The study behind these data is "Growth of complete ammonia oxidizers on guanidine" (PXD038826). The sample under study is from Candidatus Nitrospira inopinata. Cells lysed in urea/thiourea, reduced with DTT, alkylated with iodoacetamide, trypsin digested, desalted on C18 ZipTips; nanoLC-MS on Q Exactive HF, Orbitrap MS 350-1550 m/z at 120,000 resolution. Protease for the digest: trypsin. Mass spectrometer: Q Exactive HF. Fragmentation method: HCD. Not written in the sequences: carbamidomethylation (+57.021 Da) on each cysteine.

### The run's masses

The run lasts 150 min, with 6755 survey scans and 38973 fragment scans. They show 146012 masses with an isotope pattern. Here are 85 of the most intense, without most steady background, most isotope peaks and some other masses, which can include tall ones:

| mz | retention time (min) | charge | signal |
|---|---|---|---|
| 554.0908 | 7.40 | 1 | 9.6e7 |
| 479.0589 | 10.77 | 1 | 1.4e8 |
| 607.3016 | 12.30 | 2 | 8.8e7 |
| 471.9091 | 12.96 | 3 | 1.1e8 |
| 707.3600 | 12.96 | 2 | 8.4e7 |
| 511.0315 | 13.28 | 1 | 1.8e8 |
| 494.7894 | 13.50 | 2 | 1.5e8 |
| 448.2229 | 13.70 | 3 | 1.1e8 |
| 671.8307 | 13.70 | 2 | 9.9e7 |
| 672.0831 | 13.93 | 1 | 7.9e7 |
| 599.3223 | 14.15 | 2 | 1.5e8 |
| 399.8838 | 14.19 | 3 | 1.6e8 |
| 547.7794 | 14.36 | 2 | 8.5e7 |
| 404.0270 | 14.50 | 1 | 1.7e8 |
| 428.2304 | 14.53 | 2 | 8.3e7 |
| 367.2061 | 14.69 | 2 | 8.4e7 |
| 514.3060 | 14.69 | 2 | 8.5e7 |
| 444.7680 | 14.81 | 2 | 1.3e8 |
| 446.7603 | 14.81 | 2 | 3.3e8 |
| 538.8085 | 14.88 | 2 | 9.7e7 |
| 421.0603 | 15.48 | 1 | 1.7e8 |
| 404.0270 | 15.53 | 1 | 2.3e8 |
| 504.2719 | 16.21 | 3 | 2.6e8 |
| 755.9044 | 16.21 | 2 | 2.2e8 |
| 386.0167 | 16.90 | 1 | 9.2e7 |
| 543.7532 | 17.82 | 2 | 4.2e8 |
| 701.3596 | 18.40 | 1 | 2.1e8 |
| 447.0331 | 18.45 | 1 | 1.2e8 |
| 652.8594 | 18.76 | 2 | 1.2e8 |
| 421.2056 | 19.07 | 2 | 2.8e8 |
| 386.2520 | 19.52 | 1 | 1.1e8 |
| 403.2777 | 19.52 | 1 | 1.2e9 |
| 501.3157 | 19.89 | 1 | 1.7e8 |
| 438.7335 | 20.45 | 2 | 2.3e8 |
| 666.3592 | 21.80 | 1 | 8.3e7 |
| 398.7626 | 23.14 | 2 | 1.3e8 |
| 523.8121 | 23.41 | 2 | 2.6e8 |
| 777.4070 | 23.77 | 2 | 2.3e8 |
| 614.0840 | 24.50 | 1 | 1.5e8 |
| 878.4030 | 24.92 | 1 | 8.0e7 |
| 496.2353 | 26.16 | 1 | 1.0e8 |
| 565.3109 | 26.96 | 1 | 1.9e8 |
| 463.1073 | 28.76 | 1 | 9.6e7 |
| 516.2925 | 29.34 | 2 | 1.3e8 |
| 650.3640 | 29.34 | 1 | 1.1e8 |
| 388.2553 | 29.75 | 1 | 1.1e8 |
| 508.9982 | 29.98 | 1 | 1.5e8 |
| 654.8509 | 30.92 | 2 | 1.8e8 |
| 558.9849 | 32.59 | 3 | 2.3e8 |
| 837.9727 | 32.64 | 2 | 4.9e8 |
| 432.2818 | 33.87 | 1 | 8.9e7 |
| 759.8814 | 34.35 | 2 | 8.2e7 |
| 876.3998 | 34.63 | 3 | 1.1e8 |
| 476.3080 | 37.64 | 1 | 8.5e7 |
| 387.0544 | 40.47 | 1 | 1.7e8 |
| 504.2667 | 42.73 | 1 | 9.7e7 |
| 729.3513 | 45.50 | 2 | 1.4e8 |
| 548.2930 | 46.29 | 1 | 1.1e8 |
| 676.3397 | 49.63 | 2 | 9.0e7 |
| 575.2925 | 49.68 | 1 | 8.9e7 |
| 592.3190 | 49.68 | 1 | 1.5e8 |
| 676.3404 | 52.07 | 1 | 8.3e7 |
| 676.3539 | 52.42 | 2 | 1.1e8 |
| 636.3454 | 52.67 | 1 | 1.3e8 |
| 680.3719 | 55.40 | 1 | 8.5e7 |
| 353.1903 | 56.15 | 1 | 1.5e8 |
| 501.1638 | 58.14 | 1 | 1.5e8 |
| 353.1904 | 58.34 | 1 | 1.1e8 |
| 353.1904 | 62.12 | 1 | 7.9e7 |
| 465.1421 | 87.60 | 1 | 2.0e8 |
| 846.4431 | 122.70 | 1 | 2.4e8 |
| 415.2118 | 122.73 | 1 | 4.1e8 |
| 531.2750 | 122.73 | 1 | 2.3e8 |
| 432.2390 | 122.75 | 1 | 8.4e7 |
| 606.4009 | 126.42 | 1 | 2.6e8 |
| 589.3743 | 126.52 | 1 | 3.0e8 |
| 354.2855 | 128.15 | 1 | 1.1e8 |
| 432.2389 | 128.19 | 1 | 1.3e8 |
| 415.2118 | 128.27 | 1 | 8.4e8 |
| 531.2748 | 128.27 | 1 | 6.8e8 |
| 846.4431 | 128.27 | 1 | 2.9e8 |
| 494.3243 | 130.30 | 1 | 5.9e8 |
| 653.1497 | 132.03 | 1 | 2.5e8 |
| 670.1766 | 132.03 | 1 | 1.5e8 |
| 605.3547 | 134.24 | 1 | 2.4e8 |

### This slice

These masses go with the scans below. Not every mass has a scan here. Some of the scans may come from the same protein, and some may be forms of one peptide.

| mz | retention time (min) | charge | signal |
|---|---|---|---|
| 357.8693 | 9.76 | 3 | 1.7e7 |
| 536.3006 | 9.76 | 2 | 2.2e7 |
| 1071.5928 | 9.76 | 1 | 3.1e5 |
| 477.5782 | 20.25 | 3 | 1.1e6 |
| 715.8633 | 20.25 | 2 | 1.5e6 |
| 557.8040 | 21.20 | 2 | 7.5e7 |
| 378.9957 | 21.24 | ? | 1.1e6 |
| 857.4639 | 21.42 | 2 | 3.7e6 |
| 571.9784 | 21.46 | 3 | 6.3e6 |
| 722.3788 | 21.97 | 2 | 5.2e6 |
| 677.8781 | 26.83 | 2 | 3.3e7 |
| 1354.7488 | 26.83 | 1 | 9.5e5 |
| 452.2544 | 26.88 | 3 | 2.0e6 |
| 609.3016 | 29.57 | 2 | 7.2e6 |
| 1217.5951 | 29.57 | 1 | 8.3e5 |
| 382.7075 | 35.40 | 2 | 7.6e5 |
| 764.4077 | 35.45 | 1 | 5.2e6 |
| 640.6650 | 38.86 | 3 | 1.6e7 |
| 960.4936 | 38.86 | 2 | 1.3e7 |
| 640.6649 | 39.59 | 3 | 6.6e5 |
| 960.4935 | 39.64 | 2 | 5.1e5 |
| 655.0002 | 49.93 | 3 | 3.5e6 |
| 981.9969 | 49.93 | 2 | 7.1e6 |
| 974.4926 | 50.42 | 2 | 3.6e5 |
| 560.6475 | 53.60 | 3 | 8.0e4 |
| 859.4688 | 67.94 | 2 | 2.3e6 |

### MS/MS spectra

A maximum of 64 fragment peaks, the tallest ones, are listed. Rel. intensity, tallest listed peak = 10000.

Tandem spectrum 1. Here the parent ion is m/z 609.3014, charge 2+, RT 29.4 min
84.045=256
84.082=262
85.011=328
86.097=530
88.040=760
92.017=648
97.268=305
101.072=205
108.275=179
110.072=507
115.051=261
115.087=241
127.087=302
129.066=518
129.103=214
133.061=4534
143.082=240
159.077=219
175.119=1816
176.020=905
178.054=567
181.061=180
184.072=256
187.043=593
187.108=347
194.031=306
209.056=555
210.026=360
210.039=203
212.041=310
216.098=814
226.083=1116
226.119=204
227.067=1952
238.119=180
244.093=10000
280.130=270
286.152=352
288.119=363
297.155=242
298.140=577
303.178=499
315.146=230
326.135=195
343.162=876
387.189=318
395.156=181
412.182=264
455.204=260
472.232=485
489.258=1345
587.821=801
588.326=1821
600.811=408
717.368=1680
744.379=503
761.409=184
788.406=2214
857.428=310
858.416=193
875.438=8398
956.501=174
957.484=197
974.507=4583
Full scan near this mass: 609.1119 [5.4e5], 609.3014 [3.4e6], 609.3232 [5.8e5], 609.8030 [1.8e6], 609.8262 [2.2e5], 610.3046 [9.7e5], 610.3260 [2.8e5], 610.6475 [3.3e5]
Interpretation: DQVSAEVWQR (very strong)
Protein: Putative Efflux transporter, membrane fusion protein (NITINOP_0488, A0A0S4KQK5, Candidatus Nitrospira)
Fragment annotation:
* 244.093 = b2+
* 875.438 = y7+
* 974.507 = y8+
* 788.406 = y6+
* 227.067 = b2-NH3+
* 588.326 = y4+
* 175.119 = y1+
* 717.368 = y5+
* 489.258 = y3+
* 226.083 = b2-H2O+
* 343.162 = b3+
* 216.098 = a2+
* 88.040 = a1+
* 303.178 = y2+
* 472.232 = y3-NH3+
* 288.119 = internal SAE
* 286.152 = y2-NH3+
* 187.108 = internal VS
* 387.189 = internal VSAE
* 857.428 = y7-H2O+
* 412.182 = b4-H2O+
* 84.045 = Imm-E-H2O
* 315.146 = internal WQ
* 159.077 = internal SA
* 101.072 = Imm-Q
* 957.484 = y8-NH3+
* 326.135 = b3-NH3+
* 858.416 = y7-NH3+
* 956.501 = y8-H2O+

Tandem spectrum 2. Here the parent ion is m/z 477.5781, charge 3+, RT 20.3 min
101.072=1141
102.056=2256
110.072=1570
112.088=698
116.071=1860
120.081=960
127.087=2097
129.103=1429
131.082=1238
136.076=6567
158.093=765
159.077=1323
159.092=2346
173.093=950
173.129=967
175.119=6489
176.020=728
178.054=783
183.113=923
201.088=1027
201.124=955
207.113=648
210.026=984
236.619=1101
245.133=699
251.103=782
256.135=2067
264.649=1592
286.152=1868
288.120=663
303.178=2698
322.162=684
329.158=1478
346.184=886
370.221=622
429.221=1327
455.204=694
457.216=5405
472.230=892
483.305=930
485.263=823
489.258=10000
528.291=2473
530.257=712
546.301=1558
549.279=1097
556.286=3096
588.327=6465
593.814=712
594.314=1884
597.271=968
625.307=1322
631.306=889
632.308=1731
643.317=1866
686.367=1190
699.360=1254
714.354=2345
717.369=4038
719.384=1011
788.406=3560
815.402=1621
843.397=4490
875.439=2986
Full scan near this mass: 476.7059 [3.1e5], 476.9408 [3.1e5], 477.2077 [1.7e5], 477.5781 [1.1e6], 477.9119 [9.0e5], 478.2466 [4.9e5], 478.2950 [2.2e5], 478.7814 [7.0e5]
Compared with scan 1, the neutral mass is about 213.12 Da heavier. The peaks in common include scan 1's y1+, y2+, y3+, y4+, y5+, y6+ and y7+. Moved by the same mass: scan 1's b2+ to 457.216 (b4+ here), b3+ to 556.286 (b5+ here).
Interpretation: GRDQVSAEVWQR (very strong)
Protein: Putative Efflux transporter, membrane fusion protein (NITINOP_0488, A0A0S4KQK5, Candidatus Nitrospira)
Fragment annotation:
* 489.258 = y3+
* 175.119 = y1+
* 588.327 = y4+
* 457.216 = b4+
* 843.397 = b8+
* 717.369 = y5+
* 788.406 = y6+
* 556.286 = b5+
* 875.439 = y7+
* 303.178 = y2+
* 528.291 = a5+
* 159.092 = Imm-W
* 714.354 = b7+
* 102.056 = Imm-E
* 286.152 = y2-NH3+
* 643.317 = b6+
* 815.402 = a8+
* 329.158 = b3+
* 429.221 = y7-H2O++
* 159.077 = internal SA
* 625.307 = b6-H2O+
* 699.360 = y5-H2O+
* 131.082 = internal SA-CO
* 101.072 = Imm-Q
* 236.619 = y3-NH3++
* 201.088 = internal AE
* 173.093 = internal AE-CO
* 472.230 = y3-NH3+
* 158.093 = y1-NH3+
* 245.133 = y3++
* 112.088 = Imm-R-NH3
* 322.162 = b6++
* 288.120 = internal SAE

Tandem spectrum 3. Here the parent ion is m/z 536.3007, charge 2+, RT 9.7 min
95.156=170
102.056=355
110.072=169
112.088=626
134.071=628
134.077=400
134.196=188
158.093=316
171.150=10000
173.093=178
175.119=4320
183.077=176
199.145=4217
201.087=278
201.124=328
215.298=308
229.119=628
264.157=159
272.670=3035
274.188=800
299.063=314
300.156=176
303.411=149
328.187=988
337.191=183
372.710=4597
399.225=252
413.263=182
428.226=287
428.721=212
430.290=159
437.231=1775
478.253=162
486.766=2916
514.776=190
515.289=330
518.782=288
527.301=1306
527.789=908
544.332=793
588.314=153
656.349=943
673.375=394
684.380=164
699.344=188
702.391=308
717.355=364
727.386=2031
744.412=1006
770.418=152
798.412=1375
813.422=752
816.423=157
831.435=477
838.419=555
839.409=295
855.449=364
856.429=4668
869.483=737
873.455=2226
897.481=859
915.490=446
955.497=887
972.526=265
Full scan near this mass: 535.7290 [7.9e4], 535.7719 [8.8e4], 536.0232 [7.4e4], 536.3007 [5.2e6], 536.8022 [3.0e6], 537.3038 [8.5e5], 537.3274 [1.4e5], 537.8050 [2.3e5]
Interpretation: VVEAENRVR (very strong)
Protein: Putative Efflux transporter, membrane fusion protein (NITINOP_0488, A0A0S4KQK5, Candidatus Nitrospira)
Fragment annotation:
* 171.150 = a2+
* 856.429 = y7-NH3+
* 372.710 = y6++
* 175.119 = y1+
* 199.145 = b2+
* 272.670 = y4++
* 486.766 = y8++
* 873.455 = y7+
* 727.386 = y6-NH3+
* 437.231 = y7++
* 798.412 = b7+
* 744.412 = y6+
* 328.187 = b3+
* 656.349 = y5-NH3+
* 527.789 = parent-NH3++
* 955.497 = y8-NH3+
* 897.481 = b8+
* 274.188 = y2+
* 544.332 = y4+
* 869.483 = a8+
* 229.119 = internal VE
* 112.088 = Imm-R-NH3
* 673.375 = y5+
* 855.449 = y7-H2O+
* 102.056 = Imm-E
* 201.124 = internal VE-CO
* 158.093 = y1-NH3+
* 428.226 = y7-H2O++
* 201.087 = internal EA
* 972.526 = y8+
* 399.225 = b4+
* 428.721 = y7-NH3++
* 337.191 = y5++
* 413.263 = y3-NH3+
* 173.093 = internal EA-CO
* 300.156 = internal VEA
* 183.077 = internal EA-H2O
* 478.253 = y8-NH3++
* 430.290 = y3+
* 264.157 = y4-NH3++
* 770.418 = a7+

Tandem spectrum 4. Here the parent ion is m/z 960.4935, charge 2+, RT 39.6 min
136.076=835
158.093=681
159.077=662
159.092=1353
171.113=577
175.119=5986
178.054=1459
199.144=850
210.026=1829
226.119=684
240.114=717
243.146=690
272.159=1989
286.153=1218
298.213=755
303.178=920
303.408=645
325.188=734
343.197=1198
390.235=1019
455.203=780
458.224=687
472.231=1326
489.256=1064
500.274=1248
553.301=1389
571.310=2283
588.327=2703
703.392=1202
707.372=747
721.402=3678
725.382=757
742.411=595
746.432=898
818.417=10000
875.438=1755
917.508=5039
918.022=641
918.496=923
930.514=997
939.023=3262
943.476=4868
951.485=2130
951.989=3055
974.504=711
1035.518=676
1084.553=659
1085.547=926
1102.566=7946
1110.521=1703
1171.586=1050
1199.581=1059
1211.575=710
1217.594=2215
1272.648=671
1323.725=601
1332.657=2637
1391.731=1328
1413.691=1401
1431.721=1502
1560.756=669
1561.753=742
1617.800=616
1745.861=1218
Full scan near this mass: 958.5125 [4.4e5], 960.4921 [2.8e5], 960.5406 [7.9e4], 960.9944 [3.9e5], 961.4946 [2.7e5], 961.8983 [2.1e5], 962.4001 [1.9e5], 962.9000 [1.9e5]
Compared with scan 2, the neutral mass is about 489.26 Da heavier. Shared peaks include that scan's y1+, y2+, y3+, y4+ and y7+. Shifted by that mass: that scan's b3+ to 818.417 (b8+ here), b8+ to 1332.657 (b13+ here).
Interpretation: SALAFGRDQVSAEVWQR (very strong)
Protein: Putative Efflux transporter, membrane fusion protein (NITINOP_0488, A0A0S4KQK5, Candidatus Nitrospira)
Fragment annotation:
* 818.417 = b8+
* 1102.566 = y9+
* 175.119 = y1+
* 951.989 = parent-H2O++ 13C
* 588.327 = y4+
* 1332.657 = b13+
* 1217.594 = y10+
* 951.485 = parent-H2O++
* 272.159 = b3+
* 875.438 = y7+
* 1431.721 = b14+
* 159.092 = Imm-W
* 472.231 = y3-NH3+
* 286.153 = y2-NH3+
* 1745.861 = b16+
* 703.392 = b7+
* 343.197 = b4+
* 489.256 = y3+
* 1199.581 = y10-H2O+
* 1085.547 = y9-NH3+
* 303.178 = y2+
* 1561.753 = y13-NH3+ 13C
* 325.188 = b4-H2O+
* 974.504 = y8+
* 158.093 = y1-NH3+
* 1560.756 = y13-NH3+
* 159.077 = b2+
* 1084.553 = y9-H2O+
* 1617.800 = b15+

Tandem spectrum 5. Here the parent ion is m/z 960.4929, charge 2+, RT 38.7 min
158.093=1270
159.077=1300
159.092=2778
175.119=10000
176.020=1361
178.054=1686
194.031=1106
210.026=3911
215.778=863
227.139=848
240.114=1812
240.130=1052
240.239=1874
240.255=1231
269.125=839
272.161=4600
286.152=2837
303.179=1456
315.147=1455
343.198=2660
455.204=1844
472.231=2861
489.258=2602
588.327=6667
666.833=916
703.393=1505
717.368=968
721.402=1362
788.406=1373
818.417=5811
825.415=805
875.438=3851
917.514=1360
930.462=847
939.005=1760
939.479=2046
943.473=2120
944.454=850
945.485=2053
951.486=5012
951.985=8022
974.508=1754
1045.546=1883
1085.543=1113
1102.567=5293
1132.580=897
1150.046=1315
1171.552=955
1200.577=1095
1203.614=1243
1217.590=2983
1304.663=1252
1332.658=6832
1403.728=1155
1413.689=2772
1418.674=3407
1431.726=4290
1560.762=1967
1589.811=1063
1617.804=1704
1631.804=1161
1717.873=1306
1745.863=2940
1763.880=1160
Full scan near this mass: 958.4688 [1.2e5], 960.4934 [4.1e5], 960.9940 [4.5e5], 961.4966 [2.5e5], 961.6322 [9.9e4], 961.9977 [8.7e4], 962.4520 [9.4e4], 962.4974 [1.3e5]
The same precursor as scan 4. Shared peaks include that scan's y1+, y2+, y3+, y4+, y7+, y8+, y9+ and y10+.
Interpretation: SALAFGRDQVSAEVWQR (very strong)
Protein: Putative Efflux transporter, membrane fusion protein (NITINOP_0488, A0A0S4KQK5, Candidatus Nitrospira)
Fragment annotation:
* 175.119 = y1+
* 951.985 = parent-NH3++
* 1332.658 = b13+
* 588.327 = y4+
* 818.417 = b8+
* 1102.567 = y9+
* 951.486 = parent-H2O++
* 272.161 = b3+
* 1431.726 = b14+
* 875.438 = y7+
* 1217.590 = y10+
* 1745.863 = b16+
* 472.231 = y3-NH3+
* 286.152 = y2-NH3+
* 159.092 = Imm-W
* 343.198 = b4+
* 489.258 = y3+
* 1560.762 = y13-NH3+
* 1045.546 = b10+
* 974.508 = y8+
* 1617.804 = b15+
* 703.393 = b7+
* 303.179 = y2+
* 315.147 = internal WQ
* 788.406 = y6+
* 1717.873 = a16+
* 159.077 = b2+
* 158.093 = y1-NH3+
* 1304.663 = a13+
* 1203.614 = b12+
* 1631.804 = y14-NH3+
* 1403.728 = a14+
* 1085.543 = y9-NH3+
* 1200.577 = y10-NH3+
* 1589.811 = a15+
* 717.368 = y5+
* 666.833 = b13++
* 1132.580 = b11+

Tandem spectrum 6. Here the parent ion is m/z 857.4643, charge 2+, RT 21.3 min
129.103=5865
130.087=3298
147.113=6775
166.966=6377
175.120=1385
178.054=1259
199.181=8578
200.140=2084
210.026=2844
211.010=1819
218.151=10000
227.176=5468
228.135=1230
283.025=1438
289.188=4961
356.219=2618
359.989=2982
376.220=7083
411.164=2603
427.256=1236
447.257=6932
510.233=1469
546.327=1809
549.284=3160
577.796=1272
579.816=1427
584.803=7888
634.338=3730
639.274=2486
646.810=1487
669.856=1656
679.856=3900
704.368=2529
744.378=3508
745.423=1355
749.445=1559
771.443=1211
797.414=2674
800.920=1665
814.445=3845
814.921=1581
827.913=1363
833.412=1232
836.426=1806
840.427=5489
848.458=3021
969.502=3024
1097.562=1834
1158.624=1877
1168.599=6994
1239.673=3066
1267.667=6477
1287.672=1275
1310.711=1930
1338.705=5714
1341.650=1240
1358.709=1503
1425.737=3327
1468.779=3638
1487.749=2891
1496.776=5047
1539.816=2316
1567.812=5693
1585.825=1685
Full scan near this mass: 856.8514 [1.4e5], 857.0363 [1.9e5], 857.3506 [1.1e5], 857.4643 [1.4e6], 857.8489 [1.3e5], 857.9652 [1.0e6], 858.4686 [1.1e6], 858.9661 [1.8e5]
Interpretation: LIEAEAARDQAVASAAK (very strong)
Protein: Putative Efflux transporter, membrane fusion protein (NITINOP_0488, A0A0S4KQK5, Candidatus Nitrospira)
Fragment annotation:
* 218.151 = y2+
* 199.181 = a2+
* 584.803 = b11++
* 376.220 = y4+
* 1168.599 = b11+
* 447.257 = y5+
* 147.113 = y1+
* 1267.667 = b12+
* 129.103 = y1-H2O+
* 1338.705 = b13+
* 1567.812 = b16+
* 227.176 = b2+
* 1496.776 = b15+
* 289.188 = y3+
* 679.856 = y14++
* 634.338 = b12++
* 1468.779 = a15+
* 744.378 = y15++
* 1425.737 = b14+
* 130.087 = y1-NH3+
* 549.284 = b10++
* 1239.673 = a12+
* 969.502 = b9+
* 848.458 = parent-H2O++
* 1487.749 = y15+
* 356.219 = b3+
* 704.368 = b14-H2O++
* 1539.816 = a16+
* 200.140 = y2-H2O+
* 1310.711 = a13+
* 1158.624 = y12+
* 1097.562 = b10+
* 546.327 = y6+
* 800.920 = y16++
* 669.856 = b13++
* 1358.709 = y14+
* 579.816 = y12++
* 745.423 = y8+
* 1287.672 = y13+
* 427.256 = b4+

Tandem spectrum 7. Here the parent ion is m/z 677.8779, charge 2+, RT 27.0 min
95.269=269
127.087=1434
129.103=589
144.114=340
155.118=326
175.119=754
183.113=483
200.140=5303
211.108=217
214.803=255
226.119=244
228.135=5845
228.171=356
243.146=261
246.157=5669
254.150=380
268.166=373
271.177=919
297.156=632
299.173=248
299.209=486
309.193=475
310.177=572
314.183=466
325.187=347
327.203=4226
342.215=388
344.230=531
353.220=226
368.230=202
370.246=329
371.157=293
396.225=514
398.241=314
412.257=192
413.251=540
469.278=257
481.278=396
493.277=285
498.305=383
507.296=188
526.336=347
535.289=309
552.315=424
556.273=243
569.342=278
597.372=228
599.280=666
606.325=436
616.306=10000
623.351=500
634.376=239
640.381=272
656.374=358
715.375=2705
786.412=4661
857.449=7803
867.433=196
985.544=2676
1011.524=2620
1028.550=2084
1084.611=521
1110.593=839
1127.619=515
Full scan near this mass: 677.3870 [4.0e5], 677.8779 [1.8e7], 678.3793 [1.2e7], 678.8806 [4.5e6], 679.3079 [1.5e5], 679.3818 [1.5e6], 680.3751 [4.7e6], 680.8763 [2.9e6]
Interpretation: NLVK(carb)AAVPSADAR (strong)
Protein: Putative Efflux transporter, membrane fusion protein (NITINOP_0488, A0A0S4KQK5, Candidatus Nitrospira)
Fragment annotation:
* 616.306 = y6+
* 857.449 = y9+
* 228.135 = b2+
* 246.157 = y2+
* 200.140 = a2+
* 786.412 = y8+
* 327.203 = b3+
* 715.375 = y7+
* 1011.524 = y10-NH3+
* 1028.550 = y10+
* 271.177 = internal VK(carb)
* 1110.593 = y11-NH3+
* 175.119 = y1+
* 599.280 = y6-NH3+
* 310.177 = b3-NH3+
* 413.251 = internal VK(carb)AA
* 1127.619 = y11+
* 623.351 = b6-NH3+
* 299.209 = a3+
* 309.193 = b3-H2O+
* 314.183 = internal K(carb)AA
* 552.315 = b5-NH3+
* 481.278 = b4-NH3+
* 342.215 = internal VK(carb)A
* 498.305 = b4+
* 268.166 = internal AVP
* 371.157 = internal PSAD
* 569.342 = b5+
* 640.381 = b6+
* 243.146 = internal K(carb)A
* 211.108 = b2-NH3+

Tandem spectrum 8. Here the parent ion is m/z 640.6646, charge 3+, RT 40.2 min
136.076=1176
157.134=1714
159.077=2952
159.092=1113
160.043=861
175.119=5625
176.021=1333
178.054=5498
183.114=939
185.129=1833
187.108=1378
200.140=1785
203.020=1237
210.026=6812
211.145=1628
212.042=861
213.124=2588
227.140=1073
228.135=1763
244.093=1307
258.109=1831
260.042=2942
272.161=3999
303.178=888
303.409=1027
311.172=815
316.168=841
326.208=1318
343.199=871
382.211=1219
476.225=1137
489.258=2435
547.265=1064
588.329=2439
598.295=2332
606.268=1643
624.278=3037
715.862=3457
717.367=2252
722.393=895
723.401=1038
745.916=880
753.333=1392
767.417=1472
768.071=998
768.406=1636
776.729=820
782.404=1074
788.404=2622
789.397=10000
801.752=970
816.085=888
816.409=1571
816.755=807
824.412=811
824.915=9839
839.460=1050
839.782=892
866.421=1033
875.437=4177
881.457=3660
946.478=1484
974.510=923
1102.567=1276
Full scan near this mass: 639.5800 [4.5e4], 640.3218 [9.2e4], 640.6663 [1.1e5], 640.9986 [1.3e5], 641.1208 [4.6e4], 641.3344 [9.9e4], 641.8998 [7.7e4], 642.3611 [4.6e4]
Same neutral mass as scan 4, in a different charge state. Shared peaks include scan 4's b4+, y1+, y2+, y3+, y4+, y7+, y8+ and y9+.
Interpretation: SALAFGRDQVSAEVWQR (very strong)
Protein: Putative Efflux transporter, membrane fusion protein (NITINOP_0488, A0A0S4KQK5, Candidatus Nitrospira)
Fragment annotation:
* 789.397 = y13++
* 824.915 = y14++
* 175.119 = y1+
* 875.437 = y7+
* 272.161 = b3+
* 881.457 = y15++
* 715.862 = y12++
* 159.077 = b2+
* 788.404 = y6+
* 588.329 = y4+
* 489.258 = y3+
* 717.367 = y5+
* 185.129 = internal AL
* 200.140 = internal QV-CO
* 228.135 = internal QV
* 157.134 = internal AL-CO
* 816.409 = y14-NH3++
* 946.478 = b9+
* 187.108 = internal VS
* 244.093 = internal DQ
* 1102.567 = y9+
* 476.225 = internal FGRD
* 159.092 = Imm-W
* 974.510 = y8+
* 303.178 = y2+
* 343.199 = b4+

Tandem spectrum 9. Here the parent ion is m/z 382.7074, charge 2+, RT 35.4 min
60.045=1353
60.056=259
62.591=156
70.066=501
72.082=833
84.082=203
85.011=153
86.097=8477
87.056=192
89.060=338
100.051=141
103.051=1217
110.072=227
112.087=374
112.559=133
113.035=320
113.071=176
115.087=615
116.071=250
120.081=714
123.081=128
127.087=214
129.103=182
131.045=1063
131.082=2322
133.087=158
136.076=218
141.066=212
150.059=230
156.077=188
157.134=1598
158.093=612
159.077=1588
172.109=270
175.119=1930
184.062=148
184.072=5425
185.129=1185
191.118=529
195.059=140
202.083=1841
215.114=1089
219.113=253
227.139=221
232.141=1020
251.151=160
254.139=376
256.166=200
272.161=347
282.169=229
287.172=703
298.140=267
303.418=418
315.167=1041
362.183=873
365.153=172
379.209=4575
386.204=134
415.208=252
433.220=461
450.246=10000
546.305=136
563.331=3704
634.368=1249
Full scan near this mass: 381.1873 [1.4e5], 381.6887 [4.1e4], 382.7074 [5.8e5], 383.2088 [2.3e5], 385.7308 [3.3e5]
Interpretation: (carb)-SALAFGR (strong)
Protein: Putative Efflux transporter, membrane fusion protein (NITINOP_0488, A0A0S4KQK5, Candidatus Nitrospira)
Fragment annotation:
* 450.246 = y4+
* 86.097 = Imm-L/I
* 184.072 = b2-H2O+
* 379.209 = y3+
* 563.331 = y5+
* 175.119 = y1+
* 202.083 = b2+
* 157.134 = internal AL-CO
* 60.045 = Imm-S
* 634.368 = y6+
* 103.051 = a1+
* 185.129 = internal AL
* 215.114 = y2-NH3+
* 131.045 = b1+
* 315.167 = b3+
* 232.141 = y2+
* 362.183 = y3-NH3+
* 120.081 = Imm-F
* 287.172 = a3+
* 158.093 = y1-NH3+
* 191.118 = internal AF-CO
* 433.220 = y4-NH3+
* 112.087 = Imm-R-NH3
* 219.113 = internal AF
* 282.169 = y5++
* 256.166 = internal ALA
* 546.305 = y5-NH3+
* 386.204 = b4+

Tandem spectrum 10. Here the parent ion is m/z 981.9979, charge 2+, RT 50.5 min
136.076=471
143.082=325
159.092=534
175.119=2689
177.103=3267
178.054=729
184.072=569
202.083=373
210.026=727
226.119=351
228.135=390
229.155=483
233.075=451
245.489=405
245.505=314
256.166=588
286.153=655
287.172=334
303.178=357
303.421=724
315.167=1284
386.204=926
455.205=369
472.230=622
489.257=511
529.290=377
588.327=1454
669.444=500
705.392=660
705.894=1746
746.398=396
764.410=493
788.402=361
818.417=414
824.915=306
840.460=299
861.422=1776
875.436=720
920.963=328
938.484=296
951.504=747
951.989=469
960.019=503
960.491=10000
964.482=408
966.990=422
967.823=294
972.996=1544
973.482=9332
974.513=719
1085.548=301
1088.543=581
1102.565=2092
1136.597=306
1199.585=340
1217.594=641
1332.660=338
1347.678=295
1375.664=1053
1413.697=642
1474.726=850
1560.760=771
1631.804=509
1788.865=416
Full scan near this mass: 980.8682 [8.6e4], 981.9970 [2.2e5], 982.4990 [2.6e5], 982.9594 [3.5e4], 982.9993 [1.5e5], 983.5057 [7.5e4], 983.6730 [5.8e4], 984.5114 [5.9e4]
Compared with scan 4, this peptide measures about 43.01 Da heavier. Recurring here: scan 4's y1+, y2+, y3+, y4+, y7+, y8+, y9+ and y10+. Shifted by that mass: that scan's b2+ to 202.083, b3+ to 315.167, b4+ to 386.204, b7+ to 746.398, b8+ to 861.422.
Interpretation: (carb)-SALAFGRDQVSAEVWQR (strong)
Protein: Putative Efflux transporter, membrane fusion protein (NITINOP_0488, A0A0S4KQK5, Candidatus Nitrospira)
Fragment annotation:
* 973.482 = parent-NH3++
* 175.119 = y1+
* 1102.565 = y9+
* 861.422 = b8+
* 972.996 = parent-H2O++
* 588.327 = y4+
* 315.167 = b3+
* 1375.664 = b13+
* 386.204 = b4+
* 1474.726 = b14+
* 1560.760 = y13-NH3+
* 875.436 = y7+
* 974.513 = y8+
* 286.153 = y2-NH3+
* 1413.697 = y12-NH3+
* 1217.594 = y10+
* 472.230 = y3-NH3+
* 256.166 = internal ALA
* 1088.543 = b10+
* 184.072 = b2-H2O+
* 159.092 = Imm-W
* 489.257 = y3+
* 1631.804 = y14-NH3+
* 1788.865 = b16+
* 746.398 = b7+
* 228.135 = internal QV
* 202.083 = b2+
* 788.402 = y6+
* 303.178 = y2+
* 1199.585 = y10-H2O+
* 287.172 = a3+
* 824.915 = y14++
* 1085.548 = y9-NH3+

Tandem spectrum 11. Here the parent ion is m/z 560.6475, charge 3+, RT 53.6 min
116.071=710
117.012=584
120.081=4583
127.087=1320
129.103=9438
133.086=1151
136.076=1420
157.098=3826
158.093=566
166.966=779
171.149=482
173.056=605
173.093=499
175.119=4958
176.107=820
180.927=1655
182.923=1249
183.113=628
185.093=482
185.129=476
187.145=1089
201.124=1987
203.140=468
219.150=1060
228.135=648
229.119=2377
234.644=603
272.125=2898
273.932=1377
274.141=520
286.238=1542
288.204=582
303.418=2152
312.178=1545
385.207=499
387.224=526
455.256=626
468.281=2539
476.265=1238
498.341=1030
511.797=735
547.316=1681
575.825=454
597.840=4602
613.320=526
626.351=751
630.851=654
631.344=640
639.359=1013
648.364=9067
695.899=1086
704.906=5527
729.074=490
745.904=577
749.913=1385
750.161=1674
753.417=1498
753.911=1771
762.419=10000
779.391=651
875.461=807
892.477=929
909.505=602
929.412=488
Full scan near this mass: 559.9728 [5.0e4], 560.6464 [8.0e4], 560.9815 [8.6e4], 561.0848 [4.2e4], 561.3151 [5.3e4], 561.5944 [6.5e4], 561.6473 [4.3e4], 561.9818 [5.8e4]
Interpretation: (carb)-IDLTTALLNVDRHR (strong)
Protein: Putative Efflux transporter, membrane fusion protein (NITINOP_0488, A0A0S4KQK5, Candidatus Nitrospira)
Fragment annotation:
* 762.419 = y13++
* 129.103 = a1+
* 648.364 = y11++
* 704.906 = y12++
* 175.119 = y1+
* 597.840 = y10++
* 157.098 = b1+
* 272.125 = b2+
* 468.281 = y3+
* 229.119 = internal DL
* 201.124 = internal DL-CO
* 753.911 = y13-NH3++
* 547.316 = y9++
* 312.178 = y2+
* 695.899 = y12-H2O++
* 639.359 = y11-H2O++
* 892.477 = y7-NH3+
* 511.797 = y8++
* 779.391 = y6-NH3+
* 228.135 = internal LN
* 455.256 = y7++
* 234.644 = y3++
* 909.505 = y7+
* 158.093 = y1-NH3+
* 387.224 = internal LTTA
* 274.141 = internal TTA
* 385.207 = b3+
* 173.093 = internal TA
* 185.129 = internal AL

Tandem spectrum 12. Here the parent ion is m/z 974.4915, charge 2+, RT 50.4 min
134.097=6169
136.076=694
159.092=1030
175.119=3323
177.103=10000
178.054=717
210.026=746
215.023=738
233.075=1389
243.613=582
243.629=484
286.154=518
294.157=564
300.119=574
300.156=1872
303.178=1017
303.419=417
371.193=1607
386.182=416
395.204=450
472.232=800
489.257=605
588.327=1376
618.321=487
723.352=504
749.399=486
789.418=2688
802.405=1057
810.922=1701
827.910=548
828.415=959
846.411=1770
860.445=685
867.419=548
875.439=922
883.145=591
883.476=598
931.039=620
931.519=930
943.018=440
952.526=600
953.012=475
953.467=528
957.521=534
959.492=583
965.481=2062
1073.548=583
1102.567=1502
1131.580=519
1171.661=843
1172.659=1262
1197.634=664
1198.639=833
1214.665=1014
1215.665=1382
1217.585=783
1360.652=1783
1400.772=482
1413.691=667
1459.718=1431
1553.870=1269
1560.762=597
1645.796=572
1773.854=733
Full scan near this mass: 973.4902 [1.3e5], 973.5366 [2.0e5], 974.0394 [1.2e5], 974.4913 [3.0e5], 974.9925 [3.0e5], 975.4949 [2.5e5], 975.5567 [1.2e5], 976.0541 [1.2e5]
Compared with scan 4, this peptide measures about 28.00 Da heavier. Shared peaks include scan 4's y1+, y2+, y3+, y4+, y7+, y9+ and y10+. Moved by the same mass: scan 4's b3+ to 300.156, b4+ to 371.193, b8+ to 846.411, b13+ to 1360.652, b14+ to 1459.718.
Interpretation: (fo)-SALAFGRDQVSAEVWQR (moderate) / S(fo)ALAFGRDQVSAEVWQR (very weak)
Protein: Putative Efflux transporter, membrane fusion protein (NITINOP_0488, A0A0S4KQK5, Candidatus Nitrospira)
Fragment annotation, assuming the first:
* 175.119 = y1+
* 965.481 = parent-H2O++
* 300.156 = b3+
* 1360.652 = b13+
* 846.411 = b8+
* 371.193 = b4+
* 1102.567 = y9+
* 1459.718 = b14+
* 588.327 = y4+
* 159.092 = Imm-W
* 303.178 = y2+
* 875.439 = y7+
* 472.232 = y3-NH3+
* 1217.585 = y10+
* 1773.854 = b16+
* 1413.691 = y12-NH3+
* 489.257 = y3+
* 1560.762 = y13-NH3+
* 1073.548 = b10+
* 1645.796 = b15+
* 286.154 = y2-NH3+

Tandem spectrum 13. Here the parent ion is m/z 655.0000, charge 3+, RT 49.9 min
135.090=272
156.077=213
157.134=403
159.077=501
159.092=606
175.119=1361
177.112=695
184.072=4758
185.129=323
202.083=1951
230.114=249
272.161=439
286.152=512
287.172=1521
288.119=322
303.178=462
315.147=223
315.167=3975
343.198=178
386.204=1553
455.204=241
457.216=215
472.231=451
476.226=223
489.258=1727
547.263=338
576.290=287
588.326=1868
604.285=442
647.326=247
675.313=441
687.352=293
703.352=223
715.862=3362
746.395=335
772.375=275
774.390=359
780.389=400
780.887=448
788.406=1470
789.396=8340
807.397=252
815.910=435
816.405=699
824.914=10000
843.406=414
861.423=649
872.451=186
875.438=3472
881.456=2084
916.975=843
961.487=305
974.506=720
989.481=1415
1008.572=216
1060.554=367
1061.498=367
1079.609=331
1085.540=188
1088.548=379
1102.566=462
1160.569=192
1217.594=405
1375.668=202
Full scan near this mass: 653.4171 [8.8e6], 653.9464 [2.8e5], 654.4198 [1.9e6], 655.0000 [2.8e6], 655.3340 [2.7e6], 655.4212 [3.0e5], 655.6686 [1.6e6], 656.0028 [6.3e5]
Same neutral mass as scan 10, in a different charge state. Shared peaks include scan 10's y3+, y4+, y6+, y7+, y8+, y9+, y10+ and y14++.
Interpretation: (carb)-SALAFGRDQVSAEVWQR (strong)
Protein: Putative Efflux transporter, membrane fusion protein (NITINOP_0488, A0A0S4KQK5, Candidatus Nitrospira)
Fragment annotation:
* 824.914 = y14++
* 789.396 = y13++
* 184.072 = b2-H2O+
* 315.167 = b3+
* 875.438 = y7+
* 715.862 = y12++
* 881.456 = y15++
* 202.083 = b2+
* 588.326 = y4+
* 489.258 = y3+
* 386.204 = b4+
* 287.172 = a3+
* 788.406 = y6+
* 989.481 = b9+
* 175.119 = y1+
* 916.975 = y16++
* 974.506 = y8+
* 816.405 = y14-NH3++
* 861.423 = b8+
* 159.092 = Imm-W
* 286.152 = y2-NH3+
* 159.077 = internal SA
* 303.178 = y2+
* 1102.566 = y9+
* 472.231 = y3-NH3+
* 780.887 = y13-NH3++
* 815.910 = y14-H2O++
* 843.406 = b8-H2O+
* 1217.594 = y10+
* 157.134 = internal AL-CO
* 780.389 = y13-H2O++
* 1088.548 = b10+
* 1060.554 = a10+
* 746.395 = b7+
* 185.129 = internal AL
* 288.119 = internal SAE
* 961.487 = a9+
* 687.352 = y11++
* 476.226 = internal FGRD
* 315.147 = internal WQ
* 457.216 = internal GRDQ
* 1375.668 = b13+
* 1085.540 = y9-NH3+
* 872.451 = y15-H2O++

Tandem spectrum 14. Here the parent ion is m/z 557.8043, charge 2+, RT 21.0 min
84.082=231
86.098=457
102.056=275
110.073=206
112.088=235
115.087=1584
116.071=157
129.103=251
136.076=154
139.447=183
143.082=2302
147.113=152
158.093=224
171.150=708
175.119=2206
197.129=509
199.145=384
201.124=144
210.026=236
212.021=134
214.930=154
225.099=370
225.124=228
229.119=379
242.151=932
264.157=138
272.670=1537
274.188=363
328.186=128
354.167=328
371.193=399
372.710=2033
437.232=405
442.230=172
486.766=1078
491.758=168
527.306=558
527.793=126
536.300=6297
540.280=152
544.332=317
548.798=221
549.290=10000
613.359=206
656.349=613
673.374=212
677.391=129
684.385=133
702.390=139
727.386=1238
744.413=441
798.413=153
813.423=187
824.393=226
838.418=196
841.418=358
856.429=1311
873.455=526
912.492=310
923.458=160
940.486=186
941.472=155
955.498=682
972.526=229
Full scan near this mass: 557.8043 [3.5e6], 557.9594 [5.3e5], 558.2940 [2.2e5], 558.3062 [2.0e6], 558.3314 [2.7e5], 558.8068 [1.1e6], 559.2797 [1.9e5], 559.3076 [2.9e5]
Relative to scan 3, this peptide measures about 43.01 Da heavier. Recurring here: scan 3's y4++, y5+, y6+, y6++, y7+, y7++, y8+ and y8++. Moved by the same mass: that scan's b2+ to 242.151, b3+ to 371.193, b4+ to 442.230, b7+ to 841.418, b8+ to 940.486.
Interpretation: (carb)-VVEAENRVR (strong)
Protein: Putative Efflux transporter, membrane fusion protein (NITINOP_0488, A0A0S4KQK5, Candidatus Nitrospira)
Fragment annotation:
* 549.290 = parent-NH3++
* 143.082 = b1+
* 175.119 = y1+
* 372.710 = y6++
* 115.087 = a1+
* 272.670 = y4++
* 856.429 = y7-NH3+
* 727.386 = y6-NH3+
* 486.766 = y8++
* 242.151 = b2+
* 955.498 = y8-NH3+
* 656.349 = y5-NH3+
* 527.306 = y4-NH3+
* 873.455 = y7+
* 744.413 = y6+
* 437.232 = y7++
* 371.193 = b3+
* 229.119 = internal VE
* 274.188 = y2+
* 841.418 = b7+
* 544.332 = y4+
* 912.492 = a8+
* 102.056 = Imm-E
* 112.088 = Imm-R-NH3
* 972.526 = y8+
* 824.393 = b7-NH3+
* 158.093 = y1-NH3+
* 548.798 = parent-H2O++
* 673.374 = y5+
* 813.423 = a7+
* 940.486 = b8+
* 442.230 = b4+
* 923.458 = b8-NH3+
* 201.124 = internal VE-CO
* 264.157 = y4-NH3++
* 328.186 = y5-H2O++

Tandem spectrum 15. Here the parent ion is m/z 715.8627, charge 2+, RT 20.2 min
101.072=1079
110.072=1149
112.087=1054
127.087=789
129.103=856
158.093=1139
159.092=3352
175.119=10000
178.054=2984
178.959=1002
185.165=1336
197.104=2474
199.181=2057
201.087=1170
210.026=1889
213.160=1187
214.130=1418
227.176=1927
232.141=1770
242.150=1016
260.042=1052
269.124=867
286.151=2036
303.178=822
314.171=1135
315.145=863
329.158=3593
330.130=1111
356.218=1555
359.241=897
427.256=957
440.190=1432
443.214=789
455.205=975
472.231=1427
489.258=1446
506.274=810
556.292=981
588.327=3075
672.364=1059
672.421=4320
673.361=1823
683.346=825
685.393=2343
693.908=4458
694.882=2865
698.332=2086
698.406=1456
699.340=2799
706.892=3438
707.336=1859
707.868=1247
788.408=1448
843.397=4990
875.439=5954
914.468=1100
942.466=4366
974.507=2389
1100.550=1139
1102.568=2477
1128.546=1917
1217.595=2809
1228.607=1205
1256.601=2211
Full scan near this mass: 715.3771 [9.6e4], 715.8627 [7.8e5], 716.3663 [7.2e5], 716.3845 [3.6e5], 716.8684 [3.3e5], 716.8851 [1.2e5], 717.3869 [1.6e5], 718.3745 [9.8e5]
The same neutral mass as scan 2, in a different charge state and at about the same time. Shared peaks include that scan's b3+, b8+, y1+, y2+, y3+, y4+, y6+ and y7+.
Interpretation: GRDQVSAEVWQR (very strong)
Protein: Putative Efflux transporter, membrane fusion protein (NITINOP_0488, A0A0S4KQK5, Candidatus Nitrospira)
Fragment annotation:
* 175.119 = y1+
* 875.439 = y7+
* 843.397 = b8+
* 942.466 = b9+
* 329.158 = b3+
* 159.092 = Imm-W
* 588.327 = y4+
* 1217.595 = y10+
* 1102.568 = y9+
* 197.104 = b2-NH3+
* 974.507 = y8+
* 1256.601 = b11+
* 286.151 = y2-NH3+
* 1128.546 = b10+
* 788.408 = y6+
* 489.258 = y3+
* 440.190 = b4-NH3+
* 472.231 = y3-NH3+
* 214.130 = b2+
* 1228.607 = a11+
* 201.087 = internal AE
* 158.093 = y1-NH3+
* 1100.550 = a10+
* 914.468 = a9+
* 101.072 = Imm-Q
* 112.087 = Imm-R-NH3
* 315.145 = internal WQ
* 303.178 = y2+

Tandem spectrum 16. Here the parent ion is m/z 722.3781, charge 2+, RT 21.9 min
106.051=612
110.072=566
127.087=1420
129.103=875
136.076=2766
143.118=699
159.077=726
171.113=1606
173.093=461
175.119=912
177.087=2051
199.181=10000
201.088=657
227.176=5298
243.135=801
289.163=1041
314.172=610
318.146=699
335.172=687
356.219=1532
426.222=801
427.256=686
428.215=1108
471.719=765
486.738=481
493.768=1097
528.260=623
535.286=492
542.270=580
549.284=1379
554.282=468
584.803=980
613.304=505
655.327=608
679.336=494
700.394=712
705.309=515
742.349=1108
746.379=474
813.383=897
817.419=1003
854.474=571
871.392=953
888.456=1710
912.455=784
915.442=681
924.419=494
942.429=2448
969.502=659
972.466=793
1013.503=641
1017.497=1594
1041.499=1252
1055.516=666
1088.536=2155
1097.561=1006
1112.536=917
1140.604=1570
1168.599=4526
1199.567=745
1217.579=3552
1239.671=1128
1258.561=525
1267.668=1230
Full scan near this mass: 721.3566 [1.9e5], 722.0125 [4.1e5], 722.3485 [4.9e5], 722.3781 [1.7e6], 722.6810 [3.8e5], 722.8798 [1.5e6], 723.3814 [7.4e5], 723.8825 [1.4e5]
Compared with scan 6, this peptide measures about 270.17 Da lighter. Recurring here: that scan's b3+, b4+, b9+, b10+, b10++, b11+, b11++ and b12+. Moved by the same mass: scan 6's y4+ to 106.051 (y1+ here), y5+ to 177.087 (y2+ here), y12+ to 888.456 (y9+ here), y13+ to 1017.497 (y10+ here), y14+ to 1088.536 (y11+ here).
Interpretation: LIEAEAARDQAVAS (very strong)
Protein: Putative Efflux transporter, membrane fusion protein (NITINOP_0488, A0A0S4KQK5, Candidatus Nitrospira)
Fragment annotation:
* 199.181 = a2+
* 227.176 = b2+
* 1168.599 = b11+
* 1217.579 = y12+
* 1088.536 = y11+
* 177.087 = y2+
* 888.456 = y9+
* 171.113 = internal AV
* 1017.497 = y10+
* 1140.604 = a11+
* 356.219 = b3+
* 549.284 = b10++
* 1267.668 = b12+
* 1239.671 = a12+
* 1097.561 = b10+
* 817.419 = y8+
* 584.803 = b11++
* 243.135 = internal IE
* 1199.567 = y12-H2O+
* 159.077 = y2-H2O+
* 143.118 = internal AV-CO
* 427.256 = b4+
* 969.502 = b9+
* 201.088 = internal EA
* 106.051 = y1+
* 314.172 = internal IEA
* 854.474 = b8+
* 746.379 = y7+
* 173.093 = internal EA-CO

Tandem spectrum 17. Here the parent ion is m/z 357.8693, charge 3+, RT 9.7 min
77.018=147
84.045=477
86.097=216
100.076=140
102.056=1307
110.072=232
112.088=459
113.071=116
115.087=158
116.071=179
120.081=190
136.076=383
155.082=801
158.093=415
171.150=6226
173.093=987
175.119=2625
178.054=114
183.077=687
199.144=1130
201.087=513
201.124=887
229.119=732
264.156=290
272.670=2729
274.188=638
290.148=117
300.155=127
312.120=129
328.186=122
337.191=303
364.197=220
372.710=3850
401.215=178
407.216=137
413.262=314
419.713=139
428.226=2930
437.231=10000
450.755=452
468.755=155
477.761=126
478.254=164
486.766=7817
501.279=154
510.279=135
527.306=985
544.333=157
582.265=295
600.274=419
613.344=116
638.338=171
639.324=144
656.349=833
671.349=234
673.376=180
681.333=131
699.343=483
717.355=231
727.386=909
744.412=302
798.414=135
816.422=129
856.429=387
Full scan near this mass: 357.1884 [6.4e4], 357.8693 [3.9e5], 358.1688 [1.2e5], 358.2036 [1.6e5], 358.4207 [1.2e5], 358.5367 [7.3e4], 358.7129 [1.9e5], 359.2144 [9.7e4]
Same neutral mass as scan 3, in a different charge state and at about the same time. Shared peaks include scan 3's y4+, y4++, y5+, y5++, y6+, y6++, y7++ and y8++.
Interpretation: VVEAENRVR (very strong)
Protein: Putative Efflux transporter, membrane fusion protein (NITINOP_0488, A0A0S4KQK5, Candidatus Nitrospira)
Fragment annotation:
* 437.231 = y7++
* 486.766 = y8++
* 171.150 = a2+
* 372.710 = y6++
* 428.226 = y7-H2O++
* 272.670 = y4++
* 175.119 = y1+
* 102.056 = Imm-E
* 199.144 = b2+
* 173.093 = internal EA-CO
* 527.306 = y4-NH3+
* 727.386 = y6-NH3+
* 201.124 = internal VE-CO
* 656.349 = y5-NH3+
* 229.119 = internal VE
* 183.077 = internal EA-H2O
* 274.188 = y2+
* 201.087 = internal EA
* 84.045 = Imm-E-H2O
* 112.088 = Imm-R-NH3
* 158.093 = y1-NH3+
* 856.429 = y7-NH3+
* 413.262 = y3-NH3+
* 337.191 = y5++
* 744.412 = y6+
* 264.156 = y4-NH3++
* 364.197 = y6-NH3++
* 673.376 = y5+
* 478.254 = y8-NH3++
* 544.333 = y4+
* 798.414 = b7+
* 300.155 = internal VEA
* 477.761 = y8-H2O++
* 328.186 = b3+

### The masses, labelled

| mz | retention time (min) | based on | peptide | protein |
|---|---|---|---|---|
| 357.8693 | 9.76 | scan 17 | VVEAENRVR | Putative Efflux transporter, membrane fusion protein (A0A0S4KQK5) |
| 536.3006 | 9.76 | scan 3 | VVEAENRVR | Putative Efflux transporter, membrane fusion protein (A0A0S4KQK5) |
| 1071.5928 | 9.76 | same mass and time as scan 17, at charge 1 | VVEAENRVR | Putative Efflux transporter, membrane fusion protein (A0A0S4KQK5) |
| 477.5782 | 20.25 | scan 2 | GRDQVSAEVWQR | Putative Efflux transporter, membrane fusion protein (A0A0S4KQK5) |
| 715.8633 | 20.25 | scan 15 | GRDQVSAEVWQR | Putative Efflux transporter, membrane fusion protein (A0A0S4KQK5) |
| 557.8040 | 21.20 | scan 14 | (carb)-VVEAENRVR | Putative Efflux transporter, membrane fusion protein (A0A0S4KQK5) |
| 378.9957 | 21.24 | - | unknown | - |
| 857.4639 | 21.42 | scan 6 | LIEAEAARDQAVASAAK | Putative Efflux transporter, membrane fusion protein (A0A0S4KQK5) |
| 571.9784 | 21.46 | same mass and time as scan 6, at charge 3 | LIEAEAARDQAVASAAK | Putative Efflux transporter, membrane fusion protein (A0A0S4KQK5) |
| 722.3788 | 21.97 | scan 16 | LIEAEAARDQAVAS | Putative Efflux transporter, membrane fusion protein (A0A0S4KQK5) |
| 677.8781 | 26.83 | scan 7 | NLVK(carb)AAVPSADAR | Putative Efflux transporter, membrane fusion protein (A0A0S4KQK5) |
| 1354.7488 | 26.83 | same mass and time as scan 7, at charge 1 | NLVK(carb)AAVPSADAR | Putative Efflux transporter, membrane fusion protein (A0A0S4KQK5) |
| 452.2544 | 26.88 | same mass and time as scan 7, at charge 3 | NLVK(carb)AAVPSADAR | Putative Efflux transporter, membrane fusion protein (A0A0S4KQK5) |
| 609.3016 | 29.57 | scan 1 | DQVSAEVWQR | Putative Efflux transporter, membrane fusion protein (A0A0S4KQK5) |
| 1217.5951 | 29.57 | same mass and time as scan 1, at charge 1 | DQVSAEVWQR | Putative Efflux transporter, membrane fusion protein (A0A0S4KQK5) |
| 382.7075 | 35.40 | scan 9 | (carb)-SALAFGR | Putative Efflux transporter, membrane fusion protein (A0A0S4KQK5) |
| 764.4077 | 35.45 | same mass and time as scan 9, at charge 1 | (carb)-SALAFGR | Putative Efflux transporter, membrane fusion protein (A0A0S4KQK5) |
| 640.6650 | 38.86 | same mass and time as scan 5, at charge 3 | SALAFGRDQVSAEVWQR | Putative Efflux transporter, membrane fusion protein (A0A0S4KQK5) |
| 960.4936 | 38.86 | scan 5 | SALAFGRDQVSAEVWQR | Putative Efflux transporter, membrane fusion protein (A0A0S4KQK5) |
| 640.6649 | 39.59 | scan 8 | SALAFGRDQVSAEVWQR | Putative Efflux transporter, membrane fusion protein (A0A0S4KQK5) |
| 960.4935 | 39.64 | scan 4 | SALAFGRDQVSAEVWQR | Putative Efflux transporter, membrane fusion protein (A0A0S4KQK5) |
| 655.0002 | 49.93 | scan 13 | (carb)-SALAFGRDQVSAEVWQR | Putative Efflux transporter, membrane fusion protein (A0A0S4KQK5) |
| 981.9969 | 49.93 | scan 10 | (carb)-SALAFGRDQVSAEVWQR | Putative Efflux transporter, membrane fusion protein (A0A0S4KQK5) |
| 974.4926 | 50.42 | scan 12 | (fo)-SALAFGRDQVSAEVWQR (site uncertain) | Putative Efflux transporter, membrane fusion protein (A0A0S4KQK5) |
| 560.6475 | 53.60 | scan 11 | (carb)-IDLTTALLNVDRHR | Putative Efflux transporter, membrane fusion protein (A0A0S4KQK5) |
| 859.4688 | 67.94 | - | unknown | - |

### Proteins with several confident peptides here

- Scans 1, 2, 3, 4, 5, 6, 7, 8, 9, 10, 11, 12, 13, 14, 15, 16 and 17: 9 peptides of Putative Efflux transporter, membrane fusion protein (NITINOP_0488, A0A0S4KQK5, Candidatus Nitrospira). These scans cover residues 167-188, 199-212 and 254-287 of its 480 residues.